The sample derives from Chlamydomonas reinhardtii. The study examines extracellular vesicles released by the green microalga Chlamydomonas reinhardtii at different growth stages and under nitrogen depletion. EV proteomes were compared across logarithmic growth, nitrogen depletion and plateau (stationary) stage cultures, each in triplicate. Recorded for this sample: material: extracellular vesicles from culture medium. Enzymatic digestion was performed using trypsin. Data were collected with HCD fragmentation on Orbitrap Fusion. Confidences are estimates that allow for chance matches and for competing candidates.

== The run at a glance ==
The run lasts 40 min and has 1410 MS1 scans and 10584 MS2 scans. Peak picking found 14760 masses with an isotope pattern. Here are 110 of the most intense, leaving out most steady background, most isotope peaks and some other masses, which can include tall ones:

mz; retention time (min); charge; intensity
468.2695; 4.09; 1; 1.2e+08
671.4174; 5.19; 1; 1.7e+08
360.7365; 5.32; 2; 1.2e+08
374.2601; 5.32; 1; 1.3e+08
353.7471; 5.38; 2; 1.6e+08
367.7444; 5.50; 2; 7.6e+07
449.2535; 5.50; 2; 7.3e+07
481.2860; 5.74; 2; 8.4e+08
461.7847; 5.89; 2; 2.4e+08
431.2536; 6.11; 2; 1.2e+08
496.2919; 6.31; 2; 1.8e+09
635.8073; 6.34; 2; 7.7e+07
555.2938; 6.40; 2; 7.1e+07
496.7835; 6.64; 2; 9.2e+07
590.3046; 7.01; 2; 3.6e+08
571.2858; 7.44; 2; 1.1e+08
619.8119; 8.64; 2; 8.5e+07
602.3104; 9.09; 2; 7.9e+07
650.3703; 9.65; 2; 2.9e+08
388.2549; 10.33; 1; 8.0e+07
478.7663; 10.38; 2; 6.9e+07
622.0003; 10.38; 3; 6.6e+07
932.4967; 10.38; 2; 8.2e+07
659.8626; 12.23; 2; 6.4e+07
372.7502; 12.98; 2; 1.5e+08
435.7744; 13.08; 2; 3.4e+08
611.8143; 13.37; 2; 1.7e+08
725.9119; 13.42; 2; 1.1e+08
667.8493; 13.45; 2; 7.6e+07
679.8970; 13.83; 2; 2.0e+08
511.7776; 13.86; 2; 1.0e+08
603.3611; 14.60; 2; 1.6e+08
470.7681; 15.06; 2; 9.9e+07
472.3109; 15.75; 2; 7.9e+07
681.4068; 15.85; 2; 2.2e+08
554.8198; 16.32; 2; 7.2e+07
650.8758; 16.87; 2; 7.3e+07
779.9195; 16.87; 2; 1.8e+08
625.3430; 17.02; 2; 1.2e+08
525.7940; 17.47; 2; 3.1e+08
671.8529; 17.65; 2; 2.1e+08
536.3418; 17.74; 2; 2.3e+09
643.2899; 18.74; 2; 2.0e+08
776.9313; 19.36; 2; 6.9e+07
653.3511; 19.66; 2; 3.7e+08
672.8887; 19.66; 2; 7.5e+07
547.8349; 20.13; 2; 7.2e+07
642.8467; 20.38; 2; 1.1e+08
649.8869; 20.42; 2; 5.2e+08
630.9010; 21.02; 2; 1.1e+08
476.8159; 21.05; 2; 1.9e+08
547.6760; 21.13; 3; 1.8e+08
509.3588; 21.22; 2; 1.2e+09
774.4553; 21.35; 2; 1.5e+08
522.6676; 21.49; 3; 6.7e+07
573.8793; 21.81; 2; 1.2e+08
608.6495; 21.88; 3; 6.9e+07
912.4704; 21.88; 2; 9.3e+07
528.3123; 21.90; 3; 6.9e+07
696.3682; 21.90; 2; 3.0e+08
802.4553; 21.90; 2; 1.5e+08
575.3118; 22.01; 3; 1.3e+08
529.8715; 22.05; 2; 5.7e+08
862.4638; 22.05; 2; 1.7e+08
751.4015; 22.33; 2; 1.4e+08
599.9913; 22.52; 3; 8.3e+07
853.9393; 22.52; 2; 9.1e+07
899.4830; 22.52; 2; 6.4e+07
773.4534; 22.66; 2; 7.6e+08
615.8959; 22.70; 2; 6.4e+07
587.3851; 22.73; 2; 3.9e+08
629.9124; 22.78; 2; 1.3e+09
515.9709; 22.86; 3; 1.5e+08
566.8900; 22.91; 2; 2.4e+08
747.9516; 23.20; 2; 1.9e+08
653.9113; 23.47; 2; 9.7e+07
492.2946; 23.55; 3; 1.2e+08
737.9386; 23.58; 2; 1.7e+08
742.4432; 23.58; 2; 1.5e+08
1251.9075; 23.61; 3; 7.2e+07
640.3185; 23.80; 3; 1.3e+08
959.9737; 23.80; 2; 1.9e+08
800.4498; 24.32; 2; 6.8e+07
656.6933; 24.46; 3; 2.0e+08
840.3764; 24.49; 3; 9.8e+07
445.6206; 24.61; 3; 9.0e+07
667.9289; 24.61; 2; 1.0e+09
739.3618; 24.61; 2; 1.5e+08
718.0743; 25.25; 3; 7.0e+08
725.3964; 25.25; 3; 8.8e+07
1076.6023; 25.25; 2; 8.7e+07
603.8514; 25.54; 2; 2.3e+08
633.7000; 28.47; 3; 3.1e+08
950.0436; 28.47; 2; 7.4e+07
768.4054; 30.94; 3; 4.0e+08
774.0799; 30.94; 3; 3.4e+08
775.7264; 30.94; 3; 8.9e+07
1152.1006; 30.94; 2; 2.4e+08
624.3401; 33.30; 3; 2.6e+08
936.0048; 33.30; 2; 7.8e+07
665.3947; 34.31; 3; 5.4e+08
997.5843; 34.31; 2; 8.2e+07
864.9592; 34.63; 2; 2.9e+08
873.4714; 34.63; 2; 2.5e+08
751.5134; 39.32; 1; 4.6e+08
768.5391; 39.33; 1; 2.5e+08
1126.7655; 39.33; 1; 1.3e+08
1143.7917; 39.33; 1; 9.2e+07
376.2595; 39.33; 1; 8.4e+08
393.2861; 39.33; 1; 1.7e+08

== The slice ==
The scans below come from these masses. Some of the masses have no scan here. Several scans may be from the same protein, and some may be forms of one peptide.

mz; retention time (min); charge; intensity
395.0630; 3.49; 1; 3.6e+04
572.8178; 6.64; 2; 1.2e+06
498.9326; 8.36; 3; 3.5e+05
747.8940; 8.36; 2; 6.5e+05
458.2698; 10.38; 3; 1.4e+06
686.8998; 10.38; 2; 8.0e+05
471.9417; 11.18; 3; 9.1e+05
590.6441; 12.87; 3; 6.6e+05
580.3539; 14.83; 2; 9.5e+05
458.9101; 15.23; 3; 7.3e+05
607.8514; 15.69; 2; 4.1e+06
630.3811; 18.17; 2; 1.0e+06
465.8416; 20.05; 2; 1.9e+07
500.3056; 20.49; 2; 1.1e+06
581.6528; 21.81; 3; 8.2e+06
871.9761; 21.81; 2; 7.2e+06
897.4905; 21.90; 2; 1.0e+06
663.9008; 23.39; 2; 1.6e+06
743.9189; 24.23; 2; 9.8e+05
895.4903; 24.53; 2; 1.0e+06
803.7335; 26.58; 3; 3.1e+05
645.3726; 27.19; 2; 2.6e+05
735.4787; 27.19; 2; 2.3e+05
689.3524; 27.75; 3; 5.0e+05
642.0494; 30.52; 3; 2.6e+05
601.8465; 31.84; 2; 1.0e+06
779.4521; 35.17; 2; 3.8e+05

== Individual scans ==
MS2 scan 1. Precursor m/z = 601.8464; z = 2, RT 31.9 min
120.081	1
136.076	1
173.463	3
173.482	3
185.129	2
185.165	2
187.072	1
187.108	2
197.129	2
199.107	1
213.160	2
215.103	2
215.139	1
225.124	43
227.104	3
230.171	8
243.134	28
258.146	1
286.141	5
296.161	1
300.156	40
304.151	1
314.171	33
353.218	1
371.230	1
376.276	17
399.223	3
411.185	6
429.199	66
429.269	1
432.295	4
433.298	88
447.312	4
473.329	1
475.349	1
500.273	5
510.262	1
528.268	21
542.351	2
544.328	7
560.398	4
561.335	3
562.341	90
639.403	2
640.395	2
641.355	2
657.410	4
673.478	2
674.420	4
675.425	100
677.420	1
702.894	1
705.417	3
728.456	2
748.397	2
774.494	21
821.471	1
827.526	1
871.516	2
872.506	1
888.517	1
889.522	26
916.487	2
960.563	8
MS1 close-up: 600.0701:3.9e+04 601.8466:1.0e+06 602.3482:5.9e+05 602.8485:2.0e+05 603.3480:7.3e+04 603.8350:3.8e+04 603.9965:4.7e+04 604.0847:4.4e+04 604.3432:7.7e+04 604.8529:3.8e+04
Assigned peaks:
675.425 → y4
562.341 → y3
433.298 → y2
429.199 → b4
225.124 → b2-H2O
300.156 → internal-IAD
314.171 → b3
243.134 → b2
889.522 → y6
528.268 → b5
774.494 → y5
376.276 → y1
960.563 → y7
230.171 → cleaved tag
544.328 → y3-H2O
411.185 → b4-H2O
286.141 → internal-ADV
500.273 → a5
657.410 → y4-H2O
399.223 → internal-IADV
641.355 → b6
215.103 → internal-DV
187.108 → internal-DV-CO
185.129 → internal-IA
871.516 → y6-H2O
213.160 → internal-VL
185.165 → internal-VL-CO
215.139 → a2
296.161 → b3-H2O
510.262 → b5-H2O
187.072 → internal-AD
Call: [Acetyl]-SIADVLEGK[TMT6plex]
Chance of being right: 0.99
From: isoleucine--tRNA ligase (CHLRE_16g651750v5, A8J9F3)

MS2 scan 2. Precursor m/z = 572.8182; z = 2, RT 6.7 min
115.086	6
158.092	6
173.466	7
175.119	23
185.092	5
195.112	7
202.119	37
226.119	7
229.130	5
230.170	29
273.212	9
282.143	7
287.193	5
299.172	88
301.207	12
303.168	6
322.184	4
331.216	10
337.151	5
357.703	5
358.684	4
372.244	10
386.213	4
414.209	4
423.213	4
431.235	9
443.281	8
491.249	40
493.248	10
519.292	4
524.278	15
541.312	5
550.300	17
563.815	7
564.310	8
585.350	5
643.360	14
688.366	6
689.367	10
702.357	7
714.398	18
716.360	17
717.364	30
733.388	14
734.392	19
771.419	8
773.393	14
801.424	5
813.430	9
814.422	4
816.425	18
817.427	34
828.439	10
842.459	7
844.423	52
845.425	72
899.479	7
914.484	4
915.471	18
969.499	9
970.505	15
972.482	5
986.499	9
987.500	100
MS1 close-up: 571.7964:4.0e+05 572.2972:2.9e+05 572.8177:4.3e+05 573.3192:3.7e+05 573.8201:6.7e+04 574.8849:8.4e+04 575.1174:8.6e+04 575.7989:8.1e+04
Assigned peaks:
844.423 → y9
230.170 → cleaved tag
175.119 → y1
714.398 → b6
970.505 → b9
643.360 → b5
773.393 → y8
301.207 → b1
372.244 → b2
828.439 → b7
431.235 → y4
273.212 → a1
564.310 → prec-NH3++
443.281 → b3
702.357 → y7
899.479 → b8
563.815 → prec-H2O++
158.092 → y1-NH3
229.130 → y2-NH3
414.209 → y4-NH3
Call: [TMT6plex]-AAAEAANAAR
Chance of being right: 0.90

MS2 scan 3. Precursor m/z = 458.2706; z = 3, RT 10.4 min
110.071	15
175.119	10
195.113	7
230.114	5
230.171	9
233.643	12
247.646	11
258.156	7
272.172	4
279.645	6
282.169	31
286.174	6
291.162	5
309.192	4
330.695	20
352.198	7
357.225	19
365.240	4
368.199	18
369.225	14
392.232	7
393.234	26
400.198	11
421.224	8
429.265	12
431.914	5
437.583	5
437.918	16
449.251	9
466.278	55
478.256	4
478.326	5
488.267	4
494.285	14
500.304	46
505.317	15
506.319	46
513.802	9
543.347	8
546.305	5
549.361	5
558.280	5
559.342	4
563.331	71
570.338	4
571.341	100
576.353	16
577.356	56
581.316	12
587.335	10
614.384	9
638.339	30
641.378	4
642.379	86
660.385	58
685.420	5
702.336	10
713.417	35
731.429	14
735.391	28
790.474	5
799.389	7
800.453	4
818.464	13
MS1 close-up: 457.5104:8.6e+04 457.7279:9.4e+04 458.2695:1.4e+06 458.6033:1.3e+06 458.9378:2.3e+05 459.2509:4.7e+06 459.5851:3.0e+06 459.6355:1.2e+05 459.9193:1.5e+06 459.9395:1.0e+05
Assigned peaks:
571.341 → b5
642.379 → b6
563.331 → y5
660.385 → y6
466.278 → y4
500.304 → b4
713.417 → b7
282.169 → y5++
330.695 → y6++
369.225 → y3
233.643 → y4++
429.265 → b3
175.119 → y1
614.384 → a6
230.171 → cleaved tag
449.251 → y4-NH3
543.347 → a5
195.113 → internal-PP
352.198 → y3-NH3
546.305 → y5-NH3
685.420 → a7
272.172 → y2
Call: [TMT6plex]-GAAAAAAPPPPPR
Chance of being right: 0.99
From: Uncharacterized protein (CHLRE_02g095125v5, A0A2K3E1T9)
Probable second peptide in the scan: [TMT6plex]-YLAPGSHVM[Oxidation]R, charge 3, m/z 459.25; its peaks: y3 421.224, b2 506.319, y4 558.280, b3 577.356, y6 702.336, b5 731.429, y7 799.389, b6 818.464

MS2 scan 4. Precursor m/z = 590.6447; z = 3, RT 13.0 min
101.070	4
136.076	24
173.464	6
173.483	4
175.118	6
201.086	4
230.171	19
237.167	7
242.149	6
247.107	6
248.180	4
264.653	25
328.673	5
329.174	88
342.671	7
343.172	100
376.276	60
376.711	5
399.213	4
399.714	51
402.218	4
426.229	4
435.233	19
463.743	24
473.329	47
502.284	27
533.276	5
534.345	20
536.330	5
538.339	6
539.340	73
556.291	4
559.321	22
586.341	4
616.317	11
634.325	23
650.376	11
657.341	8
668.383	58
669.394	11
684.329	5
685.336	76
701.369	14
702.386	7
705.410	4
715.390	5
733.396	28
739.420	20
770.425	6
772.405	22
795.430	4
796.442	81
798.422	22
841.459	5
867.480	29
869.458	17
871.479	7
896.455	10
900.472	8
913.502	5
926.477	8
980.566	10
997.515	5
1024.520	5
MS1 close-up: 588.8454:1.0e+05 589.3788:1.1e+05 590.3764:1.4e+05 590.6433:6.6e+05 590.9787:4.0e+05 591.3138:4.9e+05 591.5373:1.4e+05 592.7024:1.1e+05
Assigned peaks: none made
Call: unknown

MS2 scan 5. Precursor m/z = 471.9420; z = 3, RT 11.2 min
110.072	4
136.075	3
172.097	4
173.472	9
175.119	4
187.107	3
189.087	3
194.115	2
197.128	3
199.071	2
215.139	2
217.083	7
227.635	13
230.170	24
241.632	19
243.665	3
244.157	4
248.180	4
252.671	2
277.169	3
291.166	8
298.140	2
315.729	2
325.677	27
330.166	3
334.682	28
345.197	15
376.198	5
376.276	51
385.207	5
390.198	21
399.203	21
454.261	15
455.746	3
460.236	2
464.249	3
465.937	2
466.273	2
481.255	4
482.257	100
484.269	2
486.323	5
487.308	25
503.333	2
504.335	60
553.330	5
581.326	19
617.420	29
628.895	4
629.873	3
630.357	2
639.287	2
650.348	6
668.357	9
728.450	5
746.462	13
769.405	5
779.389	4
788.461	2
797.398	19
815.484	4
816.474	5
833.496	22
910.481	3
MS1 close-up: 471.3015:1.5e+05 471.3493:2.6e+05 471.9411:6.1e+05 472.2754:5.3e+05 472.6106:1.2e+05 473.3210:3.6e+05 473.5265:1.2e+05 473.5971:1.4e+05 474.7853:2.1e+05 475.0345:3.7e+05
Assigned peaks:
482.257 → b2
504.335 → y2
376.276 → y1
617.420 → y3
334.682 → b4++
325.677 → b4-H2O++
487.308 → y2-NH3
230.170 → cleaved tag
833.496 → y5
399.203 → b5++
390.198 → b5-H2O++
581.326 → b3
797.398 → b5
241.632 → b2++
345.197 → b1
454.261 → a2
746.462 → y4
668.357 → b4
291.166 → b3++
217.083 → internal-SE
650.348 → b4-H2O
553.330 → a3
486.323 → y2-H2O
816.474 → y5-NH3
728.450 → y4-H2O
769.405 → a5
110.072 → Imm-H
779.389 → b5-H2O
815.484 → y5-H2O
244.157 → y2-NH3++
910.481 → b6
455.746 → b6++
464.249 → b2-H2O
189.087 → internal-SE-CO
330.166 → internal-SEL
187.107 → internal-VS
199.071 → internal-SE-H2O
466.273 → prec-H2O+++ 13C
252.671 → y2++
465.937 → prec-H2O+++
Call: [TMT6plex]-DHVSELQK[TMT6plex]
Chance of being right: 0.99
From: Uncharacterized protein (CHLRE_07g351050v5, A0A2K3DLC5)

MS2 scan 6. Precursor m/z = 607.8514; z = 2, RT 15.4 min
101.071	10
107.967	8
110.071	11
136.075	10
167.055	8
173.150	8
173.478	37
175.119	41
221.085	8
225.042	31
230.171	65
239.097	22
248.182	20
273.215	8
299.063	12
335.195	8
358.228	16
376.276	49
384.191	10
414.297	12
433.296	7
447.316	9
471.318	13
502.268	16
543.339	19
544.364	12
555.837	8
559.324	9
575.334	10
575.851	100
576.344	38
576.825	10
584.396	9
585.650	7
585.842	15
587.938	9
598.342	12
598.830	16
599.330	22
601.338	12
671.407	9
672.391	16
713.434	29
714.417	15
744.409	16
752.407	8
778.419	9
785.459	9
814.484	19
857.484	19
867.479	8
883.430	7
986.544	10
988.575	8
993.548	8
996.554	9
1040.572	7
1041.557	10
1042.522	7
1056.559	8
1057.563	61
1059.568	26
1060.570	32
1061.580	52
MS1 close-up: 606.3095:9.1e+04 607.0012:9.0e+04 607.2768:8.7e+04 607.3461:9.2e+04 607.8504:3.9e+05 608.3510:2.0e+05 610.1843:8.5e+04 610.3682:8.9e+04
Assigned peaks:
230.171 → cleaved tag
175.119 → y1
713.434 → b4
599.330 → prec-NH3++
814.484 → b5
857.484 → y7
358.228 → b1
502.268 → y4
471.318 → b2
384.191 → y3-NH3
101.071 → Imm-Q
584.396 → b3
1040.572 → b7
Call: [TMT6plex]-QLLETPER
Chance of being right: 0.95
From: Dihydrolipoamide acetyltransferase component of pyruvate dehydrogenase complex (CHLRE_04g228350v5, A0A2K3DUS0)

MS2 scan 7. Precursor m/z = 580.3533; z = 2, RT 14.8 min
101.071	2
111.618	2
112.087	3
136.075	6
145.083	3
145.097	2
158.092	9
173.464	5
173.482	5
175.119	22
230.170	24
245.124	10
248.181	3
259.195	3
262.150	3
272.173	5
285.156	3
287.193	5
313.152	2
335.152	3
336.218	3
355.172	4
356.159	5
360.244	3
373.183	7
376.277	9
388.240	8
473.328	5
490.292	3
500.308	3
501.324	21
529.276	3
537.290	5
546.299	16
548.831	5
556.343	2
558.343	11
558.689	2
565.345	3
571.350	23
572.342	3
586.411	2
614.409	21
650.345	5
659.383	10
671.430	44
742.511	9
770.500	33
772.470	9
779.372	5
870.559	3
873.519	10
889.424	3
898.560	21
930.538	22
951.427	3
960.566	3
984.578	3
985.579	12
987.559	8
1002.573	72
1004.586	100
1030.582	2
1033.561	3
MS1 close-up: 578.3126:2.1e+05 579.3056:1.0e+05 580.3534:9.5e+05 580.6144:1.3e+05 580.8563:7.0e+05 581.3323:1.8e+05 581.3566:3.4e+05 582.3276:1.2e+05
Assigned peaks:
671.430 → b5
770.500 → b6
230.170 → cleaved tag
571.350 → prec-H2O++
175.119 → y1
898.560 → b7
614.409 → b4
501.324 → b3
546.299 → y5
985.579 → b8
245.124 → y2-NH3
873.519 → y8
659.383 → y6
772.470 → y7
158.092 → y1-NH3
388.240 → b2
373.183 → y3-NH3
287.193 → b1
473.328 → a3
360.244 → a2
112.087 → Imm-R-NH3
870.559 → a7
285.156 → internal-GVQ
259.195 → a1
262.150 → y2
529.276 → y5-NH3
101.071 → Imm-Q
586.411 → a4
Call: [TMT6plex]-GTLIGVQSR
Chance of being right: 0.99
From: Uncharacterized protein (CHLRE_02g095125v5, A0A2K3E1T9)

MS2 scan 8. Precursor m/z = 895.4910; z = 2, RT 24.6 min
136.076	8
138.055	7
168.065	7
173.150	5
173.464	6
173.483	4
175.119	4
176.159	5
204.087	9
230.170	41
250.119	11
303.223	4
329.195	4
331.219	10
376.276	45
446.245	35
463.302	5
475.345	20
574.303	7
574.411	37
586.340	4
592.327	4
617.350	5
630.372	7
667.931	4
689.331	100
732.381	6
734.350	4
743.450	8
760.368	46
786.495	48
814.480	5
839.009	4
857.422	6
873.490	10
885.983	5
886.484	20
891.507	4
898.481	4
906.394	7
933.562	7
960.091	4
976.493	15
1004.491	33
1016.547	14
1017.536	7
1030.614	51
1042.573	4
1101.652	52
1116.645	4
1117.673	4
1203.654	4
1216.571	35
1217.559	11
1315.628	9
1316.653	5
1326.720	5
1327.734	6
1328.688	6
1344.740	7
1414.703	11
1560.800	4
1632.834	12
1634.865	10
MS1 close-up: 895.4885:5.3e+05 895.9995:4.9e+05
Assigned peaks:
689.331 → b4
1101.652 → y8
1030.614 → y7
786.495 → y5
760.368 → b5
376.276 → y1
230.170 → cleaved tag
574.411 → y3
1216.571 → b9
446.245 → b2
1004.491 → b7
886.484 → prec-H2O++
475.345 → y2
976.493 → a7
1414.703 → b11
331.219 → b1
1315.628 → b10
1344.740 → y10
933.562 → y6
574.303 → b3
1327.734 → y10-H2O 13C
857.422 → b6
1326.720 → y10-H2O
303.223 → a1
Call: [TMT6plex]-TDQDAPFPDVVK[TMT6plex]
Chance of being right: 0.99
From: Phospholipase B-like (CHLRE_02g112150v5, A0A2K3E2Z7)

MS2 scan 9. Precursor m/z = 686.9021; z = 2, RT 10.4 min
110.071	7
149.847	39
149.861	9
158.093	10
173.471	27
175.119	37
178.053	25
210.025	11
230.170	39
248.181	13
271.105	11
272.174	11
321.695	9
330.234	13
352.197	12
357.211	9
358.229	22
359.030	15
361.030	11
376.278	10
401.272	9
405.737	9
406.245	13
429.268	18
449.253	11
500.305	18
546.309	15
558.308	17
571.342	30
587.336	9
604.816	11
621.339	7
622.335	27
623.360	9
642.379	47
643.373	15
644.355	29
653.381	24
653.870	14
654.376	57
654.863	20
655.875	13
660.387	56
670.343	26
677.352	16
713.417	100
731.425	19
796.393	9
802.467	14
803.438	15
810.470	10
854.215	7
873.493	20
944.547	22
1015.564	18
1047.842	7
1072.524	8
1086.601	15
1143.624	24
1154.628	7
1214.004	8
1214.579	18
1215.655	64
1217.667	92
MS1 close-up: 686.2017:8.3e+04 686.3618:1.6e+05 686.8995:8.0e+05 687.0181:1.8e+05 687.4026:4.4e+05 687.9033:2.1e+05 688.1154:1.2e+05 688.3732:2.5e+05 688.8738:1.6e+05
Same neutral mass as scan 3, in a different charge state and at about the same time. The peaks in common include that scan's b3, b4, b5, b6, b7, y1, y2 and y6.
Assigned peaks:
713.417 → b7
660.387 → y6
642.379 → b6
230.170 → cleaved tag
175.119 → y1
571.342 → b5
944.547 → y10
358.229 → b2
873.493 → y9
731.425 → y7
500.305 → b4
429.268 → b3
1015.564 → y11
546.309 → y5-NH3
1086.601 → y12
802.467 → y8
330.234 → a2
352.197 → y3-NH3
449.253 → y4-NH3
272.174 → y2
810.470 → b8
158.093 → y1-NH3
401.272 → a3
Call: [TMT6plex]-GAAAAAAPPPPPR
Chance of being right: 0.99
From: Uncharacterized protein (CHLRE_02g095125v5, A0A2K3E1T9)

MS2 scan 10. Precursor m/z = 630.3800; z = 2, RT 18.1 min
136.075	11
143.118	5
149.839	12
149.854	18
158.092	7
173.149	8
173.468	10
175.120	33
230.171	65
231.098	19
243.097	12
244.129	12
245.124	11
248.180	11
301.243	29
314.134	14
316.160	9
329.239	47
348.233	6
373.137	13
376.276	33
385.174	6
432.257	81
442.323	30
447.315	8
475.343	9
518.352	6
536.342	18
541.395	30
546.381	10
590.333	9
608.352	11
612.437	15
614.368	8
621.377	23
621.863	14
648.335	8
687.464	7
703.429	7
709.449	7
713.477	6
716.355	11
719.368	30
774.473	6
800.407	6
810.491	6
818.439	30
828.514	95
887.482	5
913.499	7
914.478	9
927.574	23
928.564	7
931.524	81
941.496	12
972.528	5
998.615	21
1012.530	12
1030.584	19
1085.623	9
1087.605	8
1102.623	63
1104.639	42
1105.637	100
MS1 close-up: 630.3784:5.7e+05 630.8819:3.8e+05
Assigned peaks:
828.514 → b6
432.257 → y4
931.524 → y9
230.171 → cleaved tag
329.239 → b1
175.120 → y1
818.439 → y8
719.368 → y7
541.395 → b3
442.323 → b2
301.243 → a1
621.377 → prec-H2O++
927.574 → b7
998.615 → b8
612.437 → b4
621.863 → prec-NH3++
245.124 → y2-NH3
316.160 → y3-NH3
648.335 → y6
158.092 → y1-NH3
713.477 → b5
810.491 → b6-H2O
Call: [TMT6plex]-VLVATDVASR
Chance of being right: 0.99
From: RNA helicase (CHLRE_03g158750v5, A0A2K3DW82)

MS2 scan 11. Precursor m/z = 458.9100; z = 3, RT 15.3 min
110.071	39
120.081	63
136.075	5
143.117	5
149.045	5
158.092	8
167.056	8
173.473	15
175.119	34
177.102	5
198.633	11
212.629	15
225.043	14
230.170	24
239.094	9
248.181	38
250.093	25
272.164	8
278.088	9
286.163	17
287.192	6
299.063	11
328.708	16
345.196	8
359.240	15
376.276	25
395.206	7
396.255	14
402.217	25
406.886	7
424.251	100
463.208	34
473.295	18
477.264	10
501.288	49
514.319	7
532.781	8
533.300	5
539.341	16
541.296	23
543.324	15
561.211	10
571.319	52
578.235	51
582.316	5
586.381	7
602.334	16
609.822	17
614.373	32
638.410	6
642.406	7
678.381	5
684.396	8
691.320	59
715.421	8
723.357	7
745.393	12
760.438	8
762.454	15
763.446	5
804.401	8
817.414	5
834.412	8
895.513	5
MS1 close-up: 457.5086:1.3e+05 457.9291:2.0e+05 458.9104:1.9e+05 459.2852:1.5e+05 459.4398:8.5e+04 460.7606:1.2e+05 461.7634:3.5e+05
Assigned peaks:
424.251 → b2
120.081 → Imm-F
691.320 → y6
571.319 → b3
578.235 → y5
110.071 → Imm-H
463.208 → y4
175.119 → y1
230.170 → cleaved tag
286.163 → b3++
212.629 → b2++
543.324 → a3
396.255 → a2
561.211 → y5-NH3
684.396 → b4
804.401 → y7
158.092 → y1-NH3
287.192 → b1
Call: [TMT6plex]-GHFILN[Deamidated]GC[Carbamidomethyl]AR
Chance of being right: 0.99
From: DNA-directed RNA polymerase subunit beta N-terminal section (rpoB1, Q8HTL6)

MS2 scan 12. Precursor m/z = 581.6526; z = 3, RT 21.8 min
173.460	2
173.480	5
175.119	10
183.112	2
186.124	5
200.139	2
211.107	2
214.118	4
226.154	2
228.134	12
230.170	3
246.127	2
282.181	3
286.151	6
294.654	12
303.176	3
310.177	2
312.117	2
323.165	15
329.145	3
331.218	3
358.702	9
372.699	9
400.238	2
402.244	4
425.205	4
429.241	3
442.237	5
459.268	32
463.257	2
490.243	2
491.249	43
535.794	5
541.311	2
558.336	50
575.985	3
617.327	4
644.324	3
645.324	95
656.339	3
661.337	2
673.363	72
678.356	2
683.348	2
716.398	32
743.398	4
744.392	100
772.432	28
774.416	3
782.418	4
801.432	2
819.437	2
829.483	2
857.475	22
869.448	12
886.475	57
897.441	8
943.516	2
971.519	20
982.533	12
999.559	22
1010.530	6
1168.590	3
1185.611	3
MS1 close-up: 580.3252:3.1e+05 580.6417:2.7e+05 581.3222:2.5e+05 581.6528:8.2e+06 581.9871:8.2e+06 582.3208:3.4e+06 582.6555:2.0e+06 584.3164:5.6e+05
Assigned peaks:
744.392 → b5
645.324 → b4
673.363 → y6
886.475 → y8
558.336 → y5
491.249 → b2
716.398 → a5
459.268 → y4
772.432 → y7
999.559 → y9
857.475 → b6
971.519 → b7
228.134 → internal-LN
982.533 → y9-NH3
869.448 → y8-NH3
175.119 → y1
286.151 → y2-NH3
186.124 → internal-NV-CO
442.237 → y4-NH3
402.244 → y3
617.327 → a4
214.118 → internal-NV
1168.590 → b9-NH3
331.218 → b1
230.170 → cleaved tag
1185.611 → b9
303.176 → y2
329.145 → internal-NVD
656.339 → y6-NH3
829.483 → a6
463.257 → a2
541.311 → y5-NH3
200.139 → internal-LN-CO
Call: [TMT6plex]-TC[Carbamidomethyl]PGVLNVDVGVQR
Chance of being right: 0.99
From: 4Fe-4S ferredoxin-type domain-containing protein (CHLRE_03g204450v5, A0A2K3DZ46)

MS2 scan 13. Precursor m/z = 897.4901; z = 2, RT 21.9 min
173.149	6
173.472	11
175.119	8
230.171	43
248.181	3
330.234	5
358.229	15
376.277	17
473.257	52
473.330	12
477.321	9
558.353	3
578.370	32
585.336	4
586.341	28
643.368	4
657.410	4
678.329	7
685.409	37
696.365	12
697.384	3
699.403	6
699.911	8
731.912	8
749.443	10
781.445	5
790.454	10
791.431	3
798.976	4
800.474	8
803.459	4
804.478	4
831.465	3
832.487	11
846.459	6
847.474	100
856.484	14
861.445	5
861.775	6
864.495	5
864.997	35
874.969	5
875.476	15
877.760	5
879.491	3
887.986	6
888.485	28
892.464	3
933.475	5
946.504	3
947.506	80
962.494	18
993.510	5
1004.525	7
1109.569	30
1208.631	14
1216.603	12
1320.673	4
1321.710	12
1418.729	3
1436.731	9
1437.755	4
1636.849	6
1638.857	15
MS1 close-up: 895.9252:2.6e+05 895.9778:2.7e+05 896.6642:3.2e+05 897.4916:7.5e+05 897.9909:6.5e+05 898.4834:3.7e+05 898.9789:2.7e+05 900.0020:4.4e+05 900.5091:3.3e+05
Assigned peaks:
847.474 → y6
947.506 → b6
473.257 → b2
230.171 → cleaved tag
685.409 → b4
578.370 → y3
1109.569 → y8
888.485 → prec-H2O++
586.341 → b3
962.494 → y7
376.277 → y1
358.229 → b1
1208.631 → y9
1216.603 → b9
1321.710 → y10
832.487 → b5
790.454 → y5
1436.731 → y11
477.321 → y2
1004.525 → b7
330.234 → a1
657.410 → a4
804.478 → a5
558.353 → a3
1418.729 → y11-H2O
Call: [TMT6plex]-QDIVFN[Deamidated]GPDTTK[TMT6plex]
Chance of being right: 0.99
From: 4Fe-4S ferredoxin-type domain-containing protein (CHLRE_03g204450v5, A0A2K3DZ46)

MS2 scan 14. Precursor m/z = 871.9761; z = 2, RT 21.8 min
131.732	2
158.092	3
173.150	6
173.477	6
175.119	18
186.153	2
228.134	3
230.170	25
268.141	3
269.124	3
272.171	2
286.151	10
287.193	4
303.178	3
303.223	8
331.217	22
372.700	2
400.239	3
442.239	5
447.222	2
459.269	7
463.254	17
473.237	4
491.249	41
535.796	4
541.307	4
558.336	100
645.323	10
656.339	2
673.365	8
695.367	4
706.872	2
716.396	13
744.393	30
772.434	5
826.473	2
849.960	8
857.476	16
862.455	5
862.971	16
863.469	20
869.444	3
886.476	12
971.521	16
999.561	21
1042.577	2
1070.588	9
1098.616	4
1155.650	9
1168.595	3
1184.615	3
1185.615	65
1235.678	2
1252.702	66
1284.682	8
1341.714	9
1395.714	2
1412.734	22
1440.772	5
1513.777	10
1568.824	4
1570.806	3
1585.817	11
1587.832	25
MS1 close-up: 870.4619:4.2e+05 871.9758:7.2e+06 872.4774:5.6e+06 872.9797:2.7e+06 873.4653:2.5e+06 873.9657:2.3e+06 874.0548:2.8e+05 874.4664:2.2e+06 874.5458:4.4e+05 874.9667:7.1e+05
Same neutral mass as scan 12, in a different charge state and at about the same time. Shared peaks include scan 12's y1, y2, y4, y5, y6, y7, y8 and y9.
Assigned peaks:
558.336 → y5
1252.702 → y12
1185.615 → b9
491.249 → b2
744.393 → b5
230.170 → cleaved tag
1412.734 → y13
331.217 → b1
999.561 → y9
863.469 → prec-NH3++
175.119 → y1
463.254 → a2
862.971 → prec-H2O++
857.476 → b6
971.521 → b7
716.396 → a5
886.476 → y8
286.151 → y2-NH3
645.323 → b4
1070.588 → b8
1155.650 → y11
1341.714 → b11
673.365 → y6
303.223 → a1
1284.682 → b10
459.269 → y4
772.434 → y7
442.239 → y4-NH3
1440.772 → b12
541.307 → y5-NH3
473.237 → b2-H2O
1568.824 → b13
1168.595 → b9-NH3
303.178 → y2
228.134 → internal-LN
869.444 → y8-NH3
158.092 → y1-NH3
1395.714 → y13-NH3
1235.678 → y12-NH3
656.339 → y6-NH3
706.872 → y13++
Call: [TMT6plex]-TC[Carbamidomethyl]PGVLNVDVGVQR
Chance of being right: 0.99
From: 4Fe-4S ferredoxin-type domain-containing protein (CHLRE_03g204450v5, A0A2K3DZ46)

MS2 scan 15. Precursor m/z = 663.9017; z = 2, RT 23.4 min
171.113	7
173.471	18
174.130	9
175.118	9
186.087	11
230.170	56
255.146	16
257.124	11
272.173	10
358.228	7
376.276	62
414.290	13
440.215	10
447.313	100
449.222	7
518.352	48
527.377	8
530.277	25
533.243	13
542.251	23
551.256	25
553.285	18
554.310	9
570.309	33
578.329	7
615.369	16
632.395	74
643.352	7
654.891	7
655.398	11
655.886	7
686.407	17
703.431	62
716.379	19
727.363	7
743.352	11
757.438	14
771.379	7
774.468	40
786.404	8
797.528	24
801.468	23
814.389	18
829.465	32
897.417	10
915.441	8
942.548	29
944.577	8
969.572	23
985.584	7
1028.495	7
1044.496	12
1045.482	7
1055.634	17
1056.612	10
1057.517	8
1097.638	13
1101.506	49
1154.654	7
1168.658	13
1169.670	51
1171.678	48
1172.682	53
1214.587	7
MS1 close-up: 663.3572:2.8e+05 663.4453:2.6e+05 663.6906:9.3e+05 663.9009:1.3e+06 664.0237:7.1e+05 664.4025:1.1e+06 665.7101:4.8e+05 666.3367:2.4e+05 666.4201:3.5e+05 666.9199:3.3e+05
Assigned peaks:
230.170 → cleaved tag
829.465 → b6
942.548 → b7
530.277 → b3
797.528 → y7
801.468 → a6
969.572 → y9
716.379 → b5
1055.634 → b8
255.146 → y2-NH3
655.398 → prec-NH3++
272.173 → y2
175.118 → y1
358.228 → b1
654.891 → prec-H2O++
Call: [TMT6plex]-QGDSVLLLPR
Chance of being right: 0.99
From: Uncharacterized protein (CHLRE_03g203233v5, A0A2K3DZM9)

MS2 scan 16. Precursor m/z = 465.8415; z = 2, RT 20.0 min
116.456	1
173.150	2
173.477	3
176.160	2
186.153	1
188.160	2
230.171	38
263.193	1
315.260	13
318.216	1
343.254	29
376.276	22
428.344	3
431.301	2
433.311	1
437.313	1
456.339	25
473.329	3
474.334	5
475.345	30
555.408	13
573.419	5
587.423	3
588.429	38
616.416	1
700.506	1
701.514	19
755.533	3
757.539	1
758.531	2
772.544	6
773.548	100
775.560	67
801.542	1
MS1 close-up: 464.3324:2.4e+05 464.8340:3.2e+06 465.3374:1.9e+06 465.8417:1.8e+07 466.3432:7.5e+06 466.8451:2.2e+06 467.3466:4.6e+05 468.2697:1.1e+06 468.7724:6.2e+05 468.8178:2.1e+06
Assigned peaks: none made
Call: unknown

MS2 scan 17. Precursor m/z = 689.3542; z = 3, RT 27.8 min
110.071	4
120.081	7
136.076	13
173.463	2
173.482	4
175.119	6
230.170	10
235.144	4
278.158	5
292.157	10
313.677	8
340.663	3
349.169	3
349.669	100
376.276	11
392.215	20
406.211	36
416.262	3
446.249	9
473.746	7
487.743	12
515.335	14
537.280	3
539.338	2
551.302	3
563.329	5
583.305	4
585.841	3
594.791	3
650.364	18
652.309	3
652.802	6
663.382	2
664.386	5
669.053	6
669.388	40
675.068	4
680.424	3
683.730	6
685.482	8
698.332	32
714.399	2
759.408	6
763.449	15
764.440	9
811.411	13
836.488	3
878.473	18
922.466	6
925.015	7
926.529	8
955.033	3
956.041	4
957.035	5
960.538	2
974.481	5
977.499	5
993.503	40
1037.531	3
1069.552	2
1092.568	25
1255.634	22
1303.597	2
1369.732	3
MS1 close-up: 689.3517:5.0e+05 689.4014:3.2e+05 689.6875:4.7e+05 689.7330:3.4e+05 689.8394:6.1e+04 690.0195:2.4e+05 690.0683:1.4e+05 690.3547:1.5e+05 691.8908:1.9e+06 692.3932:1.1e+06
Assigned peaks:
349.669 → b4++
993.503 → y8
406.211 → b5++
698.332 → b4
1092.568 → y9
1255.634 → y10
878.473 → y7
650.364 → y5
763.449 → y6
136.076 → Imm-Y
811.411 → b5
487.743 → b6++
230.170 → cleaved tag
292.157 → b3++
446.249 → b2
120.081 → Imm-F
175.119 → y1
974.481 → b6
563.329 → y4
583.305 → b3
110.071 → Imm-H
652.309 → b9++
416.262 → y3
594.791 → b8++
537.280 → b7++
340.663 → b4-H2O++
1303.597 → b9
Call: [TMT6plex]-TDHDIYVDDISFLQR
Chance of being right: 0.99
From: DNA-directed RNA polymerase subunit beta N-terminal section (rpoB1, Q8HTL6)

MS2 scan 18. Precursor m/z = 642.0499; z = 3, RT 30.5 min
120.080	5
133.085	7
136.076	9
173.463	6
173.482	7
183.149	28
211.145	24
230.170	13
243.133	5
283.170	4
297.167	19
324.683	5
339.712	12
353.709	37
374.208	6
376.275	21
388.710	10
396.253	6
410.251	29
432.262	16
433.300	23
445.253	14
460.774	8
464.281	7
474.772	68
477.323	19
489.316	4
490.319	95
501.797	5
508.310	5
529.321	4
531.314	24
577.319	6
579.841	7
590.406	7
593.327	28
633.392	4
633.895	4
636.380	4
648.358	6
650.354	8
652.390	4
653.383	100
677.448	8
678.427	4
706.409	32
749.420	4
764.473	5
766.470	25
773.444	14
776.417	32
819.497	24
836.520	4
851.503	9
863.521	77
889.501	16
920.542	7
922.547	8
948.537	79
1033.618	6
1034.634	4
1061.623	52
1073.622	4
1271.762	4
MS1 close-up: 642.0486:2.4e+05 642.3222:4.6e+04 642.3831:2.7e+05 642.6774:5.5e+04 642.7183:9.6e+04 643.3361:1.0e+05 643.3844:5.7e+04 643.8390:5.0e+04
Assigned peaks:
653.383 → y4
490.319 → y3
948.537 → b6
863.521 → y6
474.772 → b6++
1061.623 → b7
353.709 → b4++
706.409 → b4
410.251 → b5++
183.149 → internal-LP-CO
593.327 → b3
766.470 → y5
211.145 → internal-LP
531.314 → b7++
819.497 → b5
433.300 → y2
376.275 → y1
297.167 → b3++
432.262 → y6++
230.170 → cleaved tag
136.076 → Imm-Y
920.542 → a6
464.281 → b2
579.841 → b8++
374.208 → internal-PLY
243.133 → internal-EI
1271.762 → b9
636.380 → b9++
Call: [TMT6plex]-PHEILELPLYGGK[TMT6plex]
Chance of being right: 0.99
From: Fibrocystin-L (CHLRE_10g436800v5, A0A2K3DA82)

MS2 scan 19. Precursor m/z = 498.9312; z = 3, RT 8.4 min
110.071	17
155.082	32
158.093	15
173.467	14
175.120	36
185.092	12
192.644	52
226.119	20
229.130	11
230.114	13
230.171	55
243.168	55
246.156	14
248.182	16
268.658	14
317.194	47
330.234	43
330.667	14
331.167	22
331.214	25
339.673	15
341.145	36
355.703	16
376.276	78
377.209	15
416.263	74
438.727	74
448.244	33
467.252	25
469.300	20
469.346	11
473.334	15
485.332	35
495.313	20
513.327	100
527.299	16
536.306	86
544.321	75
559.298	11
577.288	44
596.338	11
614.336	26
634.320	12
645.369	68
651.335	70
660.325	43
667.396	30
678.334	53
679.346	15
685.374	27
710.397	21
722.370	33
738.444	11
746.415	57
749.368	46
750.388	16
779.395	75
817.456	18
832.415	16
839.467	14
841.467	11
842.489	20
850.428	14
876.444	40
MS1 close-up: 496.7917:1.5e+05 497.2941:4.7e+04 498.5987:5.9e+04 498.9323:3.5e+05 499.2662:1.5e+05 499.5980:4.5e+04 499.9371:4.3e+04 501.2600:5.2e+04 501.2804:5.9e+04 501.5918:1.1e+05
Assigned peaks:
544.321 → y5
416.263 → y4
645.369 → y6
746.415 → y7
230.171 → cleaved tag
678.334 → b4
317.194 → y3
749.368 → b5
577.288 → b3
660.325 → b4-H2O
175.120 → y1
448.244 → b2
685.374 → b5-CH4SO
614.336 → b4-CH4SO
817.456 → y8
527.299 → y5-NH3
832.415 → b6-H2O
377.209 → b1
158.093 → y1-NH3
246.156 → y2
229.130 → y2-NH3
Call: [TMT6plex]-M[Oxidation]AETATTQVAAR
Chance of being right: 0.99
From: Uncharacterized protein (CHLRE_02g095125v5, A0A2K3E1T9)

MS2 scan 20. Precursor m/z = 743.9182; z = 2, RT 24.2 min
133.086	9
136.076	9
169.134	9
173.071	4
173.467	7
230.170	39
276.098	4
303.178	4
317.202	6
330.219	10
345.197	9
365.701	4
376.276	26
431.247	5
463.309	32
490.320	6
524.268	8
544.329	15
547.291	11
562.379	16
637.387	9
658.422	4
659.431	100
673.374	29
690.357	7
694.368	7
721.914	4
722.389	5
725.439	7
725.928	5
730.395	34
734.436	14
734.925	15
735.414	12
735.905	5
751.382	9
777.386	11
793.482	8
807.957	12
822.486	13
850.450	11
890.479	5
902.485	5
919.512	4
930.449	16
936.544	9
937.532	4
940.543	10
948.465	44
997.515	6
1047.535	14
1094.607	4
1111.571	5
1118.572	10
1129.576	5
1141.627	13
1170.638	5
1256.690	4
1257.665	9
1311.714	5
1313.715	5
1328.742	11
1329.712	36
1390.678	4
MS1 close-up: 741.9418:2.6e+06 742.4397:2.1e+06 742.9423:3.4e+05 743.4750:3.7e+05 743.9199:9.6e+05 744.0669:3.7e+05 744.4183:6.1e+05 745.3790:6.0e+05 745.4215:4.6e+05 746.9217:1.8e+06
Assigned peaks:
230.170 → cleaved tag
376.276 → y1
735.414 → prec-NH3++
850.450 → b6
547.291 → b3
940.543 → y6
637.387 → y3
751.382 → b5
793.482 → y5
694.368 → b4
997.515 → b7
490.320 → y2
317.202 → b1
1111.571 → b8
1170.638 → y8
Call: [TMT6plex]-STEFGVFNK[TMT6plex]
Chance of being right: 0.99
From: DNA-directed RNA polymerase subunit beta N-terminal section (rpoB1, Q8HTL6)

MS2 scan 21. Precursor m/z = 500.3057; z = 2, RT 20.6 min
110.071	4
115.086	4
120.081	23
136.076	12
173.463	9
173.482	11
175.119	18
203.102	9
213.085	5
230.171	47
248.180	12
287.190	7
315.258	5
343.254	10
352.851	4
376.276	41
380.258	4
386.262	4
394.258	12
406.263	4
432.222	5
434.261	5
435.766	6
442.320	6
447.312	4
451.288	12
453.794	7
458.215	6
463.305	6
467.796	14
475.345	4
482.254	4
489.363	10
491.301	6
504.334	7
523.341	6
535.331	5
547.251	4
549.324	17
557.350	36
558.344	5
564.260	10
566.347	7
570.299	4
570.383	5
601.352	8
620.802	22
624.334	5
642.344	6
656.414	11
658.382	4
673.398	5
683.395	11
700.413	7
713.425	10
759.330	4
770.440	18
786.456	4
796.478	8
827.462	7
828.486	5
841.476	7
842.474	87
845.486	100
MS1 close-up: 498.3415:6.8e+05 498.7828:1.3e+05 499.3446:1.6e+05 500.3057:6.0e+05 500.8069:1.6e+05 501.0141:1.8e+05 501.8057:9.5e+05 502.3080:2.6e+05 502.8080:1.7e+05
Assigned peaks: none made
Call: unassigned

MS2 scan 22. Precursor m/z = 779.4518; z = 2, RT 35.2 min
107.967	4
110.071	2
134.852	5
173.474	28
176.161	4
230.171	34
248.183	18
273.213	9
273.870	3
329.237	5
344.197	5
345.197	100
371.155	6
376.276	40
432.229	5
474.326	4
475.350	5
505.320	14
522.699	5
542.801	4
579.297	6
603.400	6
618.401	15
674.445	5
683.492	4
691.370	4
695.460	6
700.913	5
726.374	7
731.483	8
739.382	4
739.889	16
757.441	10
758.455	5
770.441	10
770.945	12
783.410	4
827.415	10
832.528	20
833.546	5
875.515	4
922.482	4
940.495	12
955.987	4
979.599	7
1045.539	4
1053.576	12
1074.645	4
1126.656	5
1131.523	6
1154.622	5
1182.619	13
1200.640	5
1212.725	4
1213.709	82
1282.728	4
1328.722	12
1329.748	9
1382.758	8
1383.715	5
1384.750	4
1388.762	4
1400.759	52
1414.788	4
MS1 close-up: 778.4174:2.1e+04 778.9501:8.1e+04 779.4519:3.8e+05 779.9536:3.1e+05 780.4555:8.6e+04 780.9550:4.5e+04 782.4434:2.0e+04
Assigned peaks:
345.197 → b1
1213.709 → y8
376.276 → y1
230.171 → cleaved tag
832.528 → y5
618.401 → y3
505.320 → y2
1182.619 → b8
1053.576 → b7
770.945 → prec-NH3++
940.495 → b6
770.441 → prec-H2O++
827.415 → b5
731.483 → y4
979.599 → y6
726.374 → b4
579.297 → b3
1126.656 → y7
432.229 → b2
1154.622 → a8
922.482 → b6-H2O
Call: [TMT6plex]-N[Deamidated]SFFTLLEK[TMT6plex]
Chance of being right: 0.99
From: DNA-directed RNA polymerase subunit beta N-terminal section (rpoB1, Q8HTL6)

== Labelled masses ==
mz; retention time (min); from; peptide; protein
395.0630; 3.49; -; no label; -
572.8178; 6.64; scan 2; [TMT6plex]-AAAEAANAAR; -
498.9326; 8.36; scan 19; [TMT6plex]-M[Oxidation]AETATTQVAAR; Uncharacterized protein (A0A2K3E1T9)
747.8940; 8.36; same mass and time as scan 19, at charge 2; [TMT6plex]-M[Oxidation]AETATTQVAAR; Uncharacterized protein (A0A2K3E1T9)
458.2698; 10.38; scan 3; [TMT6plex]-GAAAAAAPPPPPR; Uncharacterized protein (A0A2K3E1T9)
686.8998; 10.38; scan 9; [TMT6plex]-GAAAAAAPPPPPR; Uncharacterized protein (A0A2K3E1T9)
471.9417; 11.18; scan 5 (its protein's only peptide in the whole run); [TMT6plex]-DHVSELQK[TMT6plex]; Uncharacterized protein (A0A2K3DLC5) (rests on one peptide)
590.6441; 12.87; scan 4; no label; -
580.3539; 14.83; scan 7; [TMT6plex]-GTLIGVQSR; Uncharacterized protein (A0A2K3E1T9)
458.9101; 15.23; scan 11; [TMT6plex]-GHFILN[Deamidated]GC[Carbamidomethyl]AR; rpoB1
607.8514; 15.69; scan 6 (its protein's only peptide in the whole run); [TMT6plex]-QLLETPER; Dihydrolipoamide acetyltransferase component of pyruvate dehydrogenase complex (A0A2K3DUS0) (rests on one peptide)
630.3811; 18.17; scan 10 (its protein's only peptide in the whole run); [TMT6plex]-VLVATDVASR; RNA helicase (A0A2K3DW82) (rests on one peptide)
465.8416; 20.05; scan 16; no label; -
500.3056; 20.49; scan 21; no label; -
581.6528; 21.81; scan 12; [TMT6plex]-TC[Carbamidomethyl]PGVLNVDVGVQR; 4Fe-4S ferredoxin-type domain-containing protein (A0A2K3DZ46)
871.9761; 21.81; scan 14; [TMT6plex]-TC[Carbamidomethyl]PGVLNVDVGVQR; 4Fe-4S ferredoxin-type domain-containing protein (A0A2K3DZ46)
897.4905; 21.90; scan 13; [TMT6plex]-QDIVFN[Deamidated]GPDTTK[TMT6plex]; 4Fe-4S ferredoxin-type domain-containing protein (A0A2K3DZ46)
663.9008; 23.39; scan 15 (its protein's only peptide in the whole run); [TMT6plex]-QGDSVLLLPR; Uncharacterized protein (A0A2K3DZM9) (rests on one peptide)
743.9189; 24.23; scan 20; [TMT6plex]-STEFGVFNK[TMT6plex]; rpoB1
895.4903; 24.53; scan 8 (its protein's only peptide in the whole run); [TMT6plex]-TDQDAPFPDVVK[TMT6plex]; Phospholipase B-like (A0A2K3E2Z7) (rests on one peptide)
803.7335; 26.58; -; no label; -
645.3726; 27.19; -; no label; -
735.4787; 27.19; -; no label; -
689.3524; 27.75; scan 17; [TMT6plex]-TDHDIYVDDISFLQR; rpoB1
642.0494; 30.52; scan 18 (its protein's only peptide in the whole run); [TMT6plex]-PHEILELPLYGGK[TMT6plex]; Fibrocystin-L (A0A2K3DA82) (rests on one peptide)
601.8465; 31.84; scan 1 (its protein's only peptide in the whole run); [Acetyl]-SIADVLEGK[TMT6plex]; isoleucine--tRNA ligase (A8J9F3) (rests on one peptide)
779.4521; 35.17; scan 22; [TMT6plex]-N[Deamidated]SFFTLLEK[TMT6plex]; rpoB1

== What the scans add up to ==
- Scans 3, 7, 9 and 19: 3 peptides of Uncharacterized protein (CHLRE_02g095125v5, A0A2K3E1T9). These scans cover residues 230-238, 1177-1188 and 1673-1685 of its 1902 residues.
- Scans 11, 17, 20 and 22: 4 peptides of DNA-directed RNA polymerase subunit beta N-terminal section (rpoB1, Q8HTL6). These scans cover residues 43-57, 85-93, 133-141 and 223-232 of its 822 residues.
- Scans 12, 13 and 14: 2 peptides of 4Fe-4S ferredoxin-type domain-containing protein (CHLRE_03g204450v5, A0A2K3DZ46). These scans cover residues 689-714 of its 877 residues.